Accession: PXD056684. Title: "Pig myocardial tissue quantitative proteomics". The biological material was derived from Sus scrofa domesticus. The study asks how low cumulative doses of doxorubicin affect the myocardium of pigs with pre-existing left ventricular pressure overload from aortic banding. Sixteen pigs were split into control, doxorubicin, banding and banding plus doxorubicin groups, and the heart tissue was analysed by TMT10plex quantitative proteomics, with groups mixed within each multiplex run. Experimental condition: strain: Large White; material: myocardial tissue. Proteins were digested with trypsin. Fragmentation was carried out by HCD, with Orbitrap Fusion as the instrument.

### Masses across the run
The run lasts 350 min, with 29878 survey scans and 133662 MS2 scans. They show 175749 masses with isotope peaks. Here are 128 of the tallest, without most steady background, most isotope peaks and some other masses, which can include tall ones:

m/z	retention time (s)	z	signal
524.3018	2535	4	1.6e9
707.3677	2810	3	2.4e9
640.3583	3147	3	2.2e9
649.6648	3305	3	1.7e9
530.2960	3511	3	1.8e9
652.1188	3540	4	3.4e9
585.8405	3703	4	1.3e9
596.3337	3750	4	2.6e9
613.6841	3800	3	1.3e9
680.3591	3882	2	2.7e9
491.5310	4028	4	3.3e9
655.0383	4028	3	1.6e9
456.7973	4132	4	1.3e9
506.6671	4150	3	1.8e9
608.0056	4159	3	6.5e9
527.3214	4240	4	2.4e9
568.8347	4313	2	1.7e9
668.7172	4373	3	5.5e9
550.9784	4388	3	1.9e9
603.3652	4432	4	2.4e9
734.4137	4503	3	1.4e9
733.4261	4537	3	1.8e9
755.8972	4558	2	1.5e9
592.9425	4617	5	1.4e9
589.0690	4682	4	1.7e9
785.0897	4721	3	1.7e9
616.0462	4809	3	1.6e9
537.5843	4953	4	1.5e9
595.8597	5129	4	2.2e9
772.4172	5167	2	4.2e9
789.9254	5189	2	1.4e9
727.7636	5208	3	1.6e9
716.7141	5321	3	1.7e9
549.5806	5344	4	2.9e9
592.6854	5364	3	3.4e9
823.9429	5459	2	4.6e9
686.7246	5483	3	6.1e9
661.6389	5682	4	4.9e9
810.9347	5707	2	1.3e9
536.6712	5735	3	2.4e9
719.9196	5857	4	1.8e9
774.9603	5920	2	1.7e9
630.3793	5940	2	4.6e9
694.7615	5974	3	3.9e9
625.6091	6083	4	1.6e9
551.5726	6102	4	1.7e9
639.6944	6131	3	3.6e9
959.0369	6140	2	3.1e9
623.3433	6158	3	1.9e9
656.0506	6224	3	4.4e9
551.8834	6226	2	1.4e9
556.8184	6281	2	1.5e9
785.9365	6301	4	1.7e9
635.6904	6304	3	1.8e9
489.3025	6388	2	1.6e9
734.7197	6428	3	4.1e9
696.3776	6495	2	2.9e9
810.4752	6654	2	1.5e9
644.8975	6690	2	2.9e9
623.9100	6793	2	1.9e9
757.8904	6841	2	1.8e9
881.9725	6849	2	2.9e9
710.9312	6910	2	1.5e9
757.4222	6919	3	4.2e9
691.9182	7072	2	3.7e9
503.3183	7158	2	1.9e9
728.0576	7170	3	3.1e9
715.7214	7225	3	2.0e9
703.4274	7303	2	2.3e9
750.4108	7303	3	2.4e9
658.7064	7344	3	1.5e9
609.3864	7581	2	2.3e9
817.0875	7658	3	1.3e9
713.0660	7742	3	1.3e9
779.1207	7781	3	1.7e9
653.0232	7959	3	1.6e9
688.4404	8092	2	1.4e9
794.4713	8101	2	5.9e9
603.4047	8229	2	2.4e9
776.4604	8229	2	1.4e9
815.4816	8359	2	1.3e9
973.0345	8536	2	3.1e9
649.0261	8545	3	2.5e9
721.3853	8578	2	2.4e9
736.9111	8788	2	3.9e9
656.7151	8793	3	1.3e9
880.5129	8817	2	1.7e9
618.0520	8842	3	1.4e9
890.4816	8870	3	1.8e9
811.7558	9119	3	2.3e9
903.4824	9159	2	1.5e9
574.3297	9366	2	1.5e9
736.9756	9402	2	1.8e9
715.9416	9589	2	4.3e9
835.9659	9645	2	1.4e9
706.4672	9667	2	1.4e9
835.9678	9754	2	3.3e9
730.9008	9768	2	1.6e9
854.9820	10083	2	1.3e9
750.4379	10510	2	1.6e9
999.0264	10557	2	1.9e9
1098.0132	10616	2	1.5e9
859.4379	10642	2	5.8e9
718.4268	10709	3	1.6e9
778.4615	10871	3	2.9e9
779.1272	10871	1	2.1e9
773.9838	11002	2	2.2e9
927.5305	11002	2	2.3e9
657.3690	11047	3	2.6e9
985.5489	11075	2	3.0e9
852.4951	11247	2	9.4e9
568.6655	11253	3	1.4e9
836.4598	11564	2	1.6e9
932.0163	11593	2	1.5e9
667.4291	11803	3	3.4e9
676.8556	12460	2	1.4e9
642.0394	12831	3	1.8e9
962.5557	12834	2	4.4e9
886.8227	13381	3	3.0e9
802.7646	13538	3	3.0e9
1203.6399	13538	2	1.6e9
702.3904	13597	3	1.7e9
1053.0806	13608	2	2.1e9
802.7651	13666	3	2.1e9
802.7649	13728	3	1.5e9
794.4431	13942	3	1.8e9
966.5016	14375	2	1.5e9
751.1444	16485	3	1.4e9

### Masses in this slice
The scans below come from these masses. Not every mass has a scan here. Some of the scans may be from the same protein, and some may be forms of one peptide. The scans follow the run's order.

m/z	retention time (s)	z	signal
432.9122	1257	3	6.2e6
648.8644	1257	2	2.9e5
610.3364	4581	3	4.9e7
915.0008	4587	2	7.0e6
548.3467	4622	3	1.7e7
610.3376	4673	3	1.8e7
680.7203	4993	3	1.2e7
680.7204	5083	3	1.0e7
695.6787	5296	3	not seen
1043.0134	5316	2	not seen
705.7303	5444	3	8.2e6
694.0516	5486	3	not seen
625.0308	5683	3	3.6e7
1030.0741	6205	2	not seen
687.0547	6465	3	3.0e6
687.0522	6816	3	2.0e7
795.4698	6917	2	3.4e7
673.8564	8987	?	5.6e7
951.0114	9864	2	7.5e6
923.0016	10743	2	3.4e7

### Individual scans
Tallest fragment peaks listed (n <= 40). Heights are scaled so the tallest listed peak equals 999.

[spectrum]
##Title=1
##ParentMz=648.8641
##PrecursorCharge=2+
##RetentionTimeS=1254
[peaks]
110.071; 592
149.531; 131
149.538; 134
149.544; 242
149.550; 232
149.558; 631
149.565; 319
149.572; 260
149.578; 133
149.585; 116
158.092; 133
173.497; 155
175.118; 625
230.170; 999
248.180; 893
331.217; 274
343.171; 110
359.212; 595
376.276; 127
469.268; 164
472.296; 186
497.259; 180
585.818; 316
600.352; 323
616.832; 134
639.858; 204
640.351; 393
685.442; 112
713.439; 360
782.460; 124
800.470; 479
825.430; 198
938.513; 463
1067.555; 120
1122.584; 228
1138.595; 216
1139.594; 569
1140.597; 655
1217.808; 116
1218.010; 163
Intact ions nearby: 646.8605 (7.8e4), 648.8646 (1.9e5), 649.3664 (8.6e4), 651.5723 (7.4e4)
Best candidate: [+229.1629]-EIQLSHANR - 99%
Protein: Myosin-7 (MYH7, P79293)
Fragment ions: 110.071 [Imm-H] | 158.092 [y1-NH3] | 175.118 [y1] | 230.170 [whole tag] | 331.217 [a1] | 343.171 [y3-NH3] | 359.212 [b1] | 469.268 [b6^2] | 472.296 [b2] | 497.259 [y4] | 600.352 [b3] | 639.858 [precursor-H2O^2] | 640.351 [precursor-NH3^2] | 685.442 [a4] | 713.439 [b4] | 782.460 [b5-H2O] | 800.470 [b5] | 825.430 [y7] | 938.513 [y8]

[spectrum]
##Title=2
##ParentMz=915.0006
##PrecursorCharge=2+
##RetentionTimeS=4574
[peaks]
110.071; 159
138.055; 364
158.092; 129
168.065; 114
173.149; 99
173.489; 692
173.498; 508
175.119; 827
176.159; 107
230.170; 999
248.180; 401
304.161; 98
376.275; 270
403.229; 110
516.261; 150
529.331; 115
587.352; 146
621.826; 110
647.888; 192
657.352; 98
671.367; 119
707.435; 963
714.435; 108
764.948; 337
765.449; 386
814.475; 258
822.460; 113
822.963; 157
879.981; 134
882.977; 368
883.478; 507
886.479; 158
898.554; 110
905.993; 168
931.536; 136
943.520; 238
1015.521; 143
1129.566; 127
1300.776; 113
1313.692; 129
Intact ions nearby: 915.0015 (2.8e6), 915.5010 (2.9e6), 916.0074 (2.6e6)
Best candidate: ANDDLK[+229.1629]ENIAIVER - 99%
Protein: Myosin-7 (MYH7, P79293)
Fragment ions: 158.092 [a2] | 175.119 [y1] | 230.170 [whole tag] | 304.161 [y2] | 403.229 [y3] | 587.352 [y5] | 621.826 [b9^2] | 657.352 [b10^2] | 707.435 [y10^2] | 714.435 [internal LK[+229.1629]EN] | 764.948 [y11^2] | 765.449 [y11^2 iso1] | 814.475 [y7] | 822.460 [y12^2] | 822.963 [y12^2 iso1] | 886.479 [b6] | 905.993 [precursor-H2O^2] | 943.520 [y8] | 1015.521 [b7] | 1129.566 [b8] | 1300.776 [y9] | 1313.692 [b10]

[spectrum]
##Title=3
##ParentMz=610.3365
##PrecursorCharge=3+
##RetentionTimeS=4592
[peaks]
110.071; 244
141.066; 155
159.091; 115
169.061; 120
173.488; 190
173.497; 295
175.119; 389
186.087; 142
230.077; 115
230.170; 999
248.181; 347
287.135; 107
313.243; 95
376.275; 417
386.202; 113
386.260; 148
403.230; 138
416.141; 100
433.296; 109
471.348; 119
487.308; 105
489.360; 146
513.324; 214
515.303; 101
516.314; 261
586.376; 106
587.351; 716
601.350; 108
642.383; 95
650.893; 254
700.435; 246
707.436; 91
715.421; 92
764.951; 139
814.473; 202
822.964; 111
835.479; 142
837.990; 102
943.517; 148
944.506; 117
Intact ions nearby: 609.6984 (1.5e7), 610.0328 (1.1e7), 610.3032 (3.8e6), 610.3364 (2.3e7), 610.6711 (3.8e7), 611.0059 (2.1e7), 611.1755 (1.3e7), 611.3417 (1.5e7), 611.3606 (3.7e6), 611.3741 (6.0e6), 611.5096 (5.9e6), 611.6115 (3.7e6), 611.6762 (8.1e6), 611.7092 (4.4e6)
The same neutral mass as scan 2, in a different charge state and at about the same time. The peaks in common include that scan's y1, y3, y5, y7, y8, y10^2 and y11^2.
Best candidate: ANDDLK[+229.1629]ENIAIVER - 99%
Protein: Myosin-7 (MYH7, P79293)
Fragment ions: 169.061 [b2-NH3] | 175.119 [y1] | 186.087 [b2] | 230.077 [internal ND] | 230.170 [whole tag] | 287.135 [y2-NH3] | 386.202 [y3-NH3] | 403.230 [y3] | 416.141 [b4] | 471.348 [internal LK[+229.1629]] | 487.308 [internal K[+229.1629]E] | 516.314 [y4] | 586.376 [internal DLK[+229.1629]] | 587.351 [y5] | 601.350 [internal K[+229.1629]EN] | 642.383 [y9-NH3^2] | 650.893 [y9^2] | 700.435 [y6] | 707.436 [y10^2] | 715.421 [internal DLK[+229.1629]E] | 764.951 [y11^2] | 814.473 [y7] | 943.517 [y8]

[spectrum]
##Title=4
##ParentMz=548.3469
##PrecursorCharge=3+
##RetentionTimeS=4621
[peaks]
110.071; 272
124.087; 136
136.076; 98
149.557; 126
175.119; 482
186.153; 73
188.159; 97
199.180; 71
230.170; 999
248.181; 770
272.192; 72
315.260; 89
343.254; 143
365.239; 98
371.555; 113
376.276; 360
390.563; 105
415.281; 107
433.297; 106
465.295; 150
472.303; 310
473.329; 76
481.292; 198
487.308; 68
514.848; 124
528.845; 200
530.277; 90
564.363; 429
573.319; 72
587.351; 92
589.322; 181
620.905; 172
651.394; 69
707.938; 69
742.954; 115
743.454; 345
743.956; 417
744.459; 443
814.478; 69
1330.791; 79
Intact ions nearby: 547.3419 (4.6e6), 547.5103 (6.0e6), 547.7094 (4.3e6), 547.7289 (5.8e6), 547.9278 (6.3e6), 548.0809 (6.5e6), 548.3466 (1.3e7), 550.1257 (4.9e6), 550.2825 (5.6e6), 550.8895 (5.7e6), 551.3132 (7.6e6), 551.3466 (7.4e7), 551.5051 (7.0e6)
Against scan 2, the neutral mass is about 185.97 Da lighter. The peaks in common include that scan's y1, y5 and y7. Shifted by that mass, divided by the ion's charge: that scan's b9^2 to 528.845 (b5^2 here), b10^2 to 564.363 (b6^2 here).
Best candidate: [+229.1629]-LK[+229.1629]ENIAIVER - 99%
Protein: Myosin-7 (MYH7, P79293)
Fragment ions: 175.119 [y1] | 230.170 [whole tag] | 315.260 [a1] | 343.254 [b1] | 415.281 [b3^2] | 472.303 [b4^2] | 528.845 [b5^2] | 564.363 [b6^2] | 587.351 [y5] | 620.905 [b7^2] | 814.478 [y7]

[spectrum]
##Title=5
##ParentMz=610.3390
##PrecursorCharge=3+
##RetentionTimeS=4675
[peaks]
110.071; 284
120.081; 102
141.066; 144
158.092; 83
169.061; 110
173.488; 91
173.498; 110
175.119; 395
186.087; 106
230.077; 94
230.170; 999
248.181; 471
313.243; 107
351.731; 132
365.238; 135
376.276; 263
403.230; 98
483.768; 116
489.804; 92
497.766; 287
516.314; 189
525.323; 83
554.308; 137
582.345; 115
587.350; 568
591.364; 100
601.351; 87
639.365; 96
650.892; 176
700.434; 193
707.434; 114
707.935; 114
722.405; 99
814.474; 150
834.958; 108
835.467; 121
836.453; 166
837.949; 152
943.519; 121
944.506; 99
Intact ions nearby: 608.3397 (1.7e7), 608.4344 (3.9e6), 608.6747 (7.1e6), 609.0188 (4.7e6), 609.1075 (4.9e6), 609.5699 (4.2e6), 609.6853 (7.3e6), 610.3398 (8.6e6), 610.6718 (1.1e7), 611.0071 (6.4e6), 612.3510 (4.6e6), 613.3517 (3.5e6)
The same precursor as scan 3. Shared peaks include scan 3's y3, y4, y5, y6, y7, y8, y9^2 and y10^2.
Best candidate: ANDDLK[+229.1629]ENIAIVER - 99%
Protein: Myosin-7 (MYH7, P79293)
Fragment ions: 158.092 [a2] | 169.061 [b2-NH3] | 175.119 [y1] | 186.087 [b2] | 230.170 [whole tag] | 403.230 [y3] | 516.314 [y4] | 587.350 [y5] | 601.351 [internal K[+229.1629]EN] | 650.892 [y9^2] | 700.434 [y6] | 707.434 [y10^2] | 707.935 [y10^2 iso1] | 814.474 [y7] | 943.519 [y8]

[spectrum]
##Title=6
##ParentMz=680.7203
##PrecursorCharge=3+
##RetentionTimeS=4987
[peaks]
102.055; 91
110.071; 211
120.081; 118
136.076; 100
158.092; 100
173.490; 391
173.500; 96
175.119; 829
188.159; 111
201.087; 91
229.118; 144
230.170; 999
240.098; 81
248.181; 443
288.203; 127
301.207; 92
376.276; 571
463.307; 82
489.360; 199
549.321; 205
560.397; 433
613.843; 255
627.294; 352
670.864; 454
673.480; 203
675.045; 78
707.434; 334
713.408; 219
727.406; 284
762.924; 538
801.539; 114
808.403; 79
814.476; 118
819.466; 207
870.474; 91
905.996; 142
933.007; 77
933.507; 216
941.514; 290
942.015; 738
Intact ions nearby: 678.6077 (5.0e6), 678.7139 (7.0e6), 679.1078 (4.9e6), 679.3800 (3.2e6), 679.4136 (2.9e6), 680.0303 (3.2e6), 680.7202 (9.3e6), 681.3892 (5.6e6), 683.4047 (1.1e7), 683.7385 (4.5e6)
Best candidate: [+229.1629]-ANDD[-18.0106]LK[+229.1629]ENIAIVER - 45% or [+229.1629]-AND[-18.0106]DLK[+229.1629]ENIAIVER - 45%
Too few site-determining ions to place the modification firmly.
Protein: Myosin-7 (MYH7, P79293)
Fragment ions, taking the likeliest candidate: 102.055 [Imm-E] | 158.092 [y1-NH3] | 175.119 [y1] | 229.118 [internal VE] | 230.170 [whole tag] | 301.207 [b1] | 549.321 [b6^2] | 613.843 [b7^2] | 627.294 [b4] | 670.864 [b8^2] | 675.045 [precursor-NH3^3] | 707.434 [y10^2] | 727.406 [b9^2] | 762.924 [b10^2] | 814.476 [y7] | 819.466 [b11^2] | 870.474 [y13^2]

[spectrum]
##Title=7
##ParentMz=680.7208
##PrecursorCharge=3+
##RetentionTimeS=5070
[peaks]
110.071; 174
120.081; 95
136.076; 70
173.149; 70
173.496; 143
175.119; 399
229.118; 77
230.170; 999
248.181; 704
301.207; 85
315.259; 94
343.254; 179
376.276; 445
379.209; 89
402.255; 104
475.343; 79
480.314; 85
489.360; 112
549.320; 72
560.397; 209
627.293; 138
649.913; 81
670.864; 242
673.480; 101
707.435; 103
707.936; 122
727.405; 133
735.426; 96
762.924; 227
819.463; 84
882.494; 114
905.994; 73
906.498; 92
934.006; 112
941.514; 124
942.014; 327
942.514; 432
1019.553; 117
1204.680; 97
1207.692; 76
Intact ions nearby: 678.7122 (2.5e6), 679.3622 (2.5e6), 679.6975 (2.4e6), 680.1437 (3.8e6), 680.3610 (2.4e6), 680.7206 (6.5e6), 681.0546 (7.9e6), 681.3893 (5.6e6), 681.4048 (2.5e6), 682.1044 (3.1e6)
Best candidate: [+229.1629]-ANDD[-18.0106]LK[+229.1629]ENIAIVER - 45% or [+229.1629]-AND[-18.0106]DLK[+229.1629]ENIAIVER - 45%
Too few site-determining ions to place the modification firmly.
Protein: Myosin-7 (MYH7, P79293)
Fragment ions, taking the likeliest candidate: 175.119 [y1] | 230.170 [whole tag] | 301.207 [b1] | 549.320 [b6^2] | 627.293 [b4] | 670.864 [b8^2] | 707.435 [y10^2] | 707.936 [y10^2 iso1] | 727.405 [b9^2] | 762.924 [b10^2] | 819.463 [b11^2]

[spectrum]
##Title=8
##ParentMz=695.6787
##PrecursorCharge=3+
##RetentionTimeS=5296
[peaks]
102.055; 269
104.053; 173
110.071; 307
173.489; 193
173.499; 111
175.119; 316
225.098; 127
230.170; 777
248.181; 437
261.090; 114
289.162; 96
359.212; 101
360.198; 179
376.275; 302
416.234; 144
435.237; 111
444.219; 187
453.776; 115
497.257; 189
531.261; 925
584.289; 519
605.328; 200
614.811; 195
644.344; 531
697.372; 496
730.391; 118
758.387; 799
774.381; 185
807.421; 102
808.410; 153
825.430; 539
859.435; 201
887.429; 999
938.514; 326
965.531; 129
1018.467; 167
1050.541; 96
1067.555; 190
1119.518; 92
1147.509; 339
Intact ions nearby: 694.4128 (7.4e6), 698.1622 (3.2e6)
Relative to scan 1, the neutral mass is about 788.30 Da heavier. Recurring here: that scan's b1, y1, y4, y7 and y8.
Best candidate: [+229.1629]-EGDLNEMEIQLSHANR - 99%
Protein: Myosin-7 (MYH7, P79293)
Fragment ions: 102.055 [Imm-E] | 104.053 [Imm-M] | 110.071 [Imm-H] | 175.119 [y1] | 225.098 [internal SH] | 230.170 [whole tag] | 261.090 [internal EM] | 289.162 [y2] | 359.212 [b1] | 360.198 [y3] | 416.234 [b2] | 497.257 [y4] | 531.261 [b3] | 584.289 [y5] | 644.344 [b4] | 697.372 [y6] | 730.391 [a5] | 758.387 [b5] | 807.421 [y7-H2O] | 808.410 [y7-NH3] | 825.430 [y7] | 859.435 [a6] | 887.429 [b6] | 938.514 [y8] | 1018.467 [b7] | 1067.555 [y9] | 1119.518 [a8] | 1147.509 [b8]

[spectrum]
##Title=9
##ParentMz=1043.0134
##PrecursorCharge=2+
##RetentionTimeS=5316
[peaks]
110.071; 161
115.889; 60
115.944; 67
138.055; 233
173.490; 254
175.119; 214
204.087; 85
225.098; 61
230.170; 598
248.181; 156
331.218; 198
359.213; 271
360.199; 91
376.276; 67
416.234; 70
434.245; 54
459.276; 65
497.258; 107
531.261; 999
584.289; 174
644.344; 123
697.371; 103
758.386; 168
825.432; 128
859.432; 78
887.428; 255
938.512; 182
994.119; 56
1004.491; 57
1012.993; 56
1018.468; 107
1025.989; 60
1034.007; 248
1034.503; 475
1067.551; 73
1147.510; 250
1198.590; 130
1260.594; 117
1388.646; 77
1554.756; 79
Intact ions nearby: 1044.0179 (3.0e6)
Same neutral mass as scan 8, in a different charge state and at about the same time. Recurring here: that scan's y1, y3, y4, y5, y6, y7, y8 and y9.
Best candidate: [+229.1629]-EGDLNEMEIQLSHANR - 99%
Protein: Myosin-7 (MYH7, P79293)
Fragment ions: 110.071 [Imm-H] | 175.119 [y1] | 225.098 [internal SH] | 230.170 [whole tag] | 331.218 [a1] | 359.213 [b1] | 360.199 [y3] | 416.234 [b2] | 497.258 [y4] | 531.261 [b3] | 584.289 [y5] | 644.344 [b4] | 697.371 [y6] | 758.386 [b5] | 825.432 [y7] | 859.432 [a6] | 887.428 [b6] | 938.512 [y8] | 1018.468 [b7] | 1034.007 [precursor-H2O^2] | 1034.503 [precursor-NH3^2] | 1067.551 [y9] | 1147.510 [b8] | 1198.590 [y10] | 1260.594 [b9] | 1388.646 [b10] | 1554.756 [y13]

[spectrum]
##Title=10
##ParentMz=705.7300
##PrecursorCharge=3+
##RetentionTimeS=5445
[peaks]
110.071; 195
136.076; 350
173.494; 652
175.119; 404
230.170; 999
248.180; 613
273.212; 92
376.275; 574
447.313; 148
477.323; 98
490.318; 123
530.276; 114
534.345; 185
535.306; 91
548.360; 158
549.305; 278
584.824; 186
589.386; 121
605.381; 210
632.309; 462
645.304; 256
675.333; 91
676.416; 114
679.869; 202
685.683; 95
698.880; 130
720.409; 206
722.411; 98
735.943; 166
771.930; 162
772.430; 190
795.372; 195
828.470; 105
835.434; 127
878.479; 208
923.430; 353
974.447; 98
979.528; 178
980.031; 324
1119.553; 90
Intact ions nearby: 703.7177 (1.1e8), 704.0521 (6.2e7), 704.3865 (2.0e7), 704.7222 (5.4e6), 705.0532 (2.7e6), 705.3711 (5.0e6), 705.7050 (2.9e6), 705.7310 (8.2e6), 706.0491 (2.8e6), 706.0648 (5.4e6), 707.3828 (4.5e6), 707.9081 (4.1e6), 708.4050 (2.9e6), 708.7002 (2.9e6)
Best candidate: [+229.1629]-ANDDLK[+229.1629]ENIAIVE[+57.0215]R - 40%
Protein: Myosin-7 (MYH7, P79293), if the peptide is right
Fragment ions: 175.119 [y1] | 230.170 [whole tag] | 273.212 [a1] | 530.276 [b3] | 645.304 [b4] | 679.869 [b8^2] | 735.943 [y10^2] | 771.930 [b10^2] | 772.430 [b10^2 iso1] | 828.470 [b11^2]

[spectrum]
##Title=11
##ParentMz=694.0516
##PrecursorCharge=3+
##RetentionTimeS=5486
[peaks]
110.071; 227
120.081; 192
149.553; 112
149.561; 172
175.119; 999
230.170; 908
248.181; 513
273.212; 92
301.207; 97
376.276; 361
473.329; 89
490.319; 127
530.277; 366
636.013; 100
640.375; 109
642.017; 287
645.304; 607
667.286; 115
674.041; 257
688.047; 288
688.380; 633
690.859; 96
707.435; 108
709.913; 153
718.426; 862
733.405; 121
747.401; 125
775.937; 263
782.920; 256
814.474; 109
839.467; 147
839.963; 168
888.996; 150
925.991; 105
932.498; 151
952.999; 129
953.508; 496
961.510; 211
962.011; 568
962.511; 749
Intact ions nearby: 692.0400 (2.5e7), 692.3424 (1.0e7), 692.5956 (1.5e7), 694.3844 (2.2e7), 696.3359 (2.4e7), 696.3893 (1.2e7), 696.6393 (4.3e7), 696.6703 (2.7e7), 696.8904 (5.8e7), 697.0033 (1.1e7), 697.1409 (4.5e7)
Relative to scan 5, the neutral mass is about 251.14 Da heavier. Shared peaks include scan 5's y1, y7 and y10^2.
Best candidate: [+229.1629]-ANDDLK[+229.1629]ENIAIVER plus a sodium ion in place of a proton (+21.982 Da), site not determined - 90%
Protein: Myosin-7 (MYH7, P79293)
Fragment ions: 175.119 [y1] | 230.170 [whole tag] | 273.212 [a1] | 301.207 [b1] | 530.277 [b3] | 667.286 [b4] | 688.047 [precursor-H2O^3] | 688.380 [precursor-NH3^3] | 690.859 [b8^2] | 707.435 [y10^2] | 747.401 [b9^2] | 775.937 [y11^2] | 782.920 [b10^2] | 814.474 [y7] | 839.467 [b11^2] | 839.963 [b11^2 iso1] | 888.996 [b12^2]

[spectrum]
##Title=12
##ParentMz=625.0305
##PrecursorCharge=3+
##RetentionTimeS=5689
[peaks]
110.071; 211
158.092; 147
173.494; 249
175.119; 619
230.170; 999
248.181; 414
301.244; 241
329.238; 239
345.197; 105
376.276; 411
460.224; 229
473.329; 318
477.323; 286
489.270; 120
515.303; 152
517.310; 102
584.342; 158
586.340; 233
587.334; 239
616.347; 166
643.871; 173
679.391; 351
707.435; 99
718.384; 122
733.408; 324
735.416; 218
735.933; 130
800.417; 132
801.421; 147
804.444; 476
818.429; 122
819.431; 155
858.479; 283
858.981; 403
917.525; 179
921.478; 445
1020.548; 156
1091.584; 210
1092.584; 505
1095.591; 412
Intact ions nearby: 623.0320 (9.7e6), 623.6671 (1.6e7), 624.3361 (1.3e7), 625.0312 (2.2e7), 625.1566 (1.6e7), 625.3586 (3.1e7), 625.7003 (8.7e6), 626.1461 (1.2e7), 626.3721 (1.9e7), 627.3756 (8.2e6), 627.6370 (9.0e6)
Relative to scan 3, the neutral mass is about 44.08 Da heavier. Shared peaks include scan 3's y1 and y10^2. Shifted by that mass: that scan's b4 to 460.224 (b2 here).
Best candidate: [+229.1629]-DDLK[+229.1629]ENIAIVER - 99%
Protein: Myosin-7 (MYH7, P79293)
Fragment ions: 158.092 [y1-NH3] | 175.119 [y1] | 230.170 [whole tag] | 345.197 [b1] | 460.224 [b2] | 587.334 [b6^2] | 643.871 [b7^2] | 679.391 [b8^2] | 707.435 [y10^2] | 735.933 [b9^2]

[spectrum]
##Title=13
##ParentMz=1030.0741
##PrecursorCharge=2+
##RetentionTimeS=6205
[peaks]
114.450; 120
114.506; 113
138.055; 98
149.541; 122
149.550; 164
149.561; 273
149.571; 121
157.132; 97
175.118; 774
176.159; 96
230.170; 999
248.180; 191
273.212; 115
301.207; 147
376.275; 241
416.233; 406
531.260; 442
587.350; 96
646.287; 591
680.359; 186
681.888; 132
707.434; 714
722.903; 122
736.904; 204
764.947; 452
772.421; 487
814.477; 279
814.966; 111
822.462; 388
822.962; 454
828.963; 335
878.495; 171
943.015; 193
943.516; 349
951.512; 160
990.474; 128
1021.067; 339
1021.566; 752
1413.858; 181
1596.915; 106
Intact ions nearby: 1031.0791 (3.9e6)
Compared with scan 5, the neutral mass is about 230.14 Da heavier. Shared peaks include that scan's y1, y5, y7, y8 and y10^2. Moved by the same mass: that scan's b2 to 416.233.
Best candidate: [+229.1629]-AN[+0.9840]DDLK[+229.1629]ENIAIVER - 99%
Protein: Myosin-7 (MYH7, P79293)
Fragment ions: 175.118 [y1] | 230.170 [whole tag] | 273.212 [a1] | 301.207 [b1] | 416.233 [b2] | 531.260 [b3] | 587.350 [y5] | 646.287 [b4] | 680.359 [b8^2] | 707.434 [y10^2] | 736.904 [b9^2] | 764.947 [y11^2] | 772.421 [b10^2] | 814.477 [y7] | 822.462 [y12^2] | 822.962 [y12^2 iso1] | 828.963 [b11^2] | 878.495 [b12^2] | 943.015 [b13^2] | 943.516 [y8] | 1021.067 [precursor-H2O^2] | 1021.566 [precursor-NH3^2] | 1413.858 [y10]

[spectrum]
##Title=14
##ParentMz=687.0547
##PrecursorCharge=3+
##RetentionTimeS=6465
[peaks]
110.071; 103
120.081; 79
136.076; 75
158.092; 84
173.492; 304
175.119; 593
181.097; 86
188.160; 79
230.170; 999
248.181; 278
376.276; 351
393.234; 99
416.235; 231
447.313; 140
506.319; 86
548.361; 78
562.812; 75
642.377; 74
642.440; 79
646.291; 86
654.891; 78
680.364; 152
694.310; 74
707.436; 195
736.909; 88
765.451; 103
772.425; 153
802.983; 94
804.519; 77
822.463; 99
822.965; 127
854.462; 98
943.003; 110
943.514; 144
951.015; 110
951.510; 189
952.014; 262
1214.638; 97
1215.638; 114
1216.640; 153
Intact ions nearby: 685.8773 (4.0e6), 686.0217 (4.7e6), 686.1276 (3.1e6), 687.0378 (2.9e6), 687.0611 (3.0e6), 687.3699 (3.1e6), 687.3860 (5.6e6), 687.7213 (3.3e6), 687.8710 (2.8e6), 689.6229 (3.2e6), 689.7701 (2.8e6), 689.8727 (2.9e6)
Same neutral mass as scan 13, in a different charge state, but 4 min later. Shared peaks include scan 13's b4, b8^2, b9^2, b10^2, y1, y8, y10^2 and y12^2.
Best candidate: [+229.1629]-AN[+0.9840]DDLK[+229.1629]ENIAIVER - 98%
Protein: Myosin-7 (MYH7, P79293)
Fragment ions: 158.092 [y1-NH3] | 175.119 [y1] | 230.170 [whole tag] | 416.235 [b2] | 642.377 [y9-NH3^2] | 646.291 [b4] | 680.364 [b8^2] | 707.436 [y10^2] | 736.909 [b9^2] | 772.425 [b10^2] | 822.463 [y12^2] | 822.965 [y12^2 iso1] | 943.514 [y8]

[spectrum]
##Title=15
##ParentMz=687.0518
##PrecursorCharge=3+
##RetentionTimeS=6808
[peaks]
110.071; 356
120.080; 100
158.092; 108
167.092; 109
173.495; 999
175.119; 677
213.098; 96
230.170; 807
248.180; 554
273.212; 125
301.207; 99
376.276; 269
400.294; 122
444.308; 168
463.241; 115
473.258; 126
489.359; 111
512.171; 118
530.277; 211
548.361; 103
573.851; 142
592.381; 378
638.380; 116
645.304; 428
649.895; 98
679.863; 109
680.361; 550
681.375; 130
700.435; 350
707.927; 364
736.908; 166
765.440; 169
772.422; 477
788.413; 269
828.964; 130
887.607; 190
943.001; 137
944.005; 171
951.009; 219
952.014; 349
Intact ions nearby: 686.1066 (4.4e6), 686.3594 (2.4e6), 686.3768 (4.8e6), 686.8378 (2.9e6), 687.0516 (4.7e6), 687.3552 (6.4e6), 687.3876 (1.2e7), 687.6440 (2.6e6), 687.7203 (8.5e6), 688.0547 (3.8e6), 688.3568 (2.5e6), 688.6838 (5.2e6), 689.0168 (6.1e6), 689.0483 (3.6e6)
The same neutral mass as scan 13, in a different charge state, but 10 min later. A modification may sit on another residue here, which would move the fragments between the two sites. Shared peaks include that scan's b1, b8^2, b9^2, b10^2, b11^2 and y1.
Best candidate: [+229.1629]-ANDDLK[+229.1629]EN[+0.9840]IAIVER - 98%
Protein: Myosin-7 (MYH7, P79293)
Fragment ions: 158.092 [y1-NH3] | 175.119 [y1] | 230.170 [whole tag] | 273.212 [a1] | 301.207 [b1] | 530.277 [b3] | 645.304 [b4] | 680.361 [b8^2] | 681.375 [precursor-NH3^3] | 700.435 [y6] | 707.927 [y10^2] | 736.908 [b9^2] | 765.440 [y11^2] | 772.422 [b10^2] | 828.964 [b11^2]

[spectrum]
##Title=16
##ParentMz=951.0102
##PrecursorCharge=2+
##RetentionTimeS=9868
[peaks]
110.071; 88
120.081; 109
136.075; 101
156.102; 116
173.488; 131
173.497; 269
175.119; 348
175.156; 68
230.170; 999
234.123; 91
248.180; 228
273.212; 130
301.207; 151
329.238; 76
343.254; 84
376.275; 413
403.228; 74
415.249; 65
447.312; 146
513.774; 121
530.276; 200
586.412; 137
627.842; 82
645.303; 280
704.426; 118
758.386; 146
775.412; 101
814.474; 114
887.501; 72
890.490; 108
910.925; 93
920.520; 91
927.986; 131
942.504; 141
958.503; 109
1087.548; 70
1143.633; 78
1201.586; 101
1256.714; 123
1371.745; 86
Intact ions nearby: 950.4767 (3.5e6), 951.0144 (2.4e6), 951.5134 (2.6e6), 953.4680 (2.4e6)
Against scan 5, the neutral mass is about 72.01 Da heavier. Shared peaks include scan 5's y1, y3 and y7.
Best candidate: [+229.1629]-ANDDLK[+72.0211]ENIAIVER - 75%
Protein: Myosin-7 (MYH7, P79293), if the peptide is right
Fragment ions: 175.119 [y1] | 230.170 [whole tag] | 273.212 [a1] | 301.207 [b1] | 403.228 [y3] | 415.249 [b2] | 530.276 [b3] | 645.303 [b4] | 758.386 [b5] | 814.474 [y7] | 942.504 [precursor-NH3^2] | 958.503 [b6] | 1087.548 [b7] | 1143.633 [y9] | 1201.586 [b8] | 1256.714 [y10] | 1371.745 [y11]

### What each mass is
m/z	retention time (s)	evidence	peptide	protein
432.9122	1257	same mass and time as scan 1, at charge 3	[+229.1629]-EIQLSHANR	MYH7
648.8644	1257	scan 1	[+229.1629]-EIQLSHANR	MYH7
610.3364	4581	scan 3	ANDDLK[+229.1629]ENIAIVER	MYH7
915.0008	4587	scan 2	ANDDLK[+229.1629]ENIAIVER	MYH7
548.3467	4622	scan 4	[+229.1629]-LK[+229.1629]ENIAIVER	MYH7
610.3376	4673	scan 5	ANDDLK[+229.1629]ENIAIVER	MYH7
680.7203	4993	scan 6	[+229.1629]-ANDD[-18.0106]LK[+229.1629]ENIAIVER (site uncertain)	MYH7
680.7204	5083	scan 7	[+229.1629]-ANDD[-18.0106]LK[+229.1629]ENIAIVER (site uncertain)	MYH7
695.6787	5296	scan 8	[+229.1629]-EGDLNEMEIQLSHANR	MYH7
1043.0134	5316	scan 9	[+229.1629]-EGDLNEMEIQLSHANR	MYH7
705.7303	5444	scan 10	[+229.1629]-ANDDLK[+229.1629]ENIAIVE[+57.0215]R (only a guess)	MYH7, if the peptide is right
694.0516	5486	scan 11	[+229.1629]-ANDDLK[+229.1629]ENIAIVER plus a sodium ion in place of a proton (+21.982 Da), site not determined	MYH7
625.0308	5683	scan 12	[+229.1629]-DDLK[+229.1629]ENIAIVER	MYH7
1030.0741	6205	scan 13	[+229.1629]-AN[+0.9840]DDLK[+229.1629]ENIAIVER	MYH7
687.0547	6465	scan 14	[+229.1629]-AN[+0.9840]DDLK[+229.1629]ENIAIVER	MYH7
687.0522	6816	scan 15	[+229.1629]-ANDDLK[+229.1629]EN[+0.9840]IAIVER	MYH7
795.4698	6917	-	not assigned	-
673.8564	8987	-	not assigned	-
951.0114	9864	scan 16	[+229.1629]-ANDDLK[+72.0211]ENIAIVER (uncertain)	MYH7, if the peptide is right
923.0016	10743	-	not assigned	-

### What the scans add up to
- Scans 1, 2, 3, 4, 5, 6, 7, 8, 9, 11, 12, 13, 14 and 15: 5 peptides of Myosin-7 (MYH7, P79293). These scans cover residues 1619-1634 and 1663-1676 of its 1935 residues. Scans 10 and 16 may belong here too.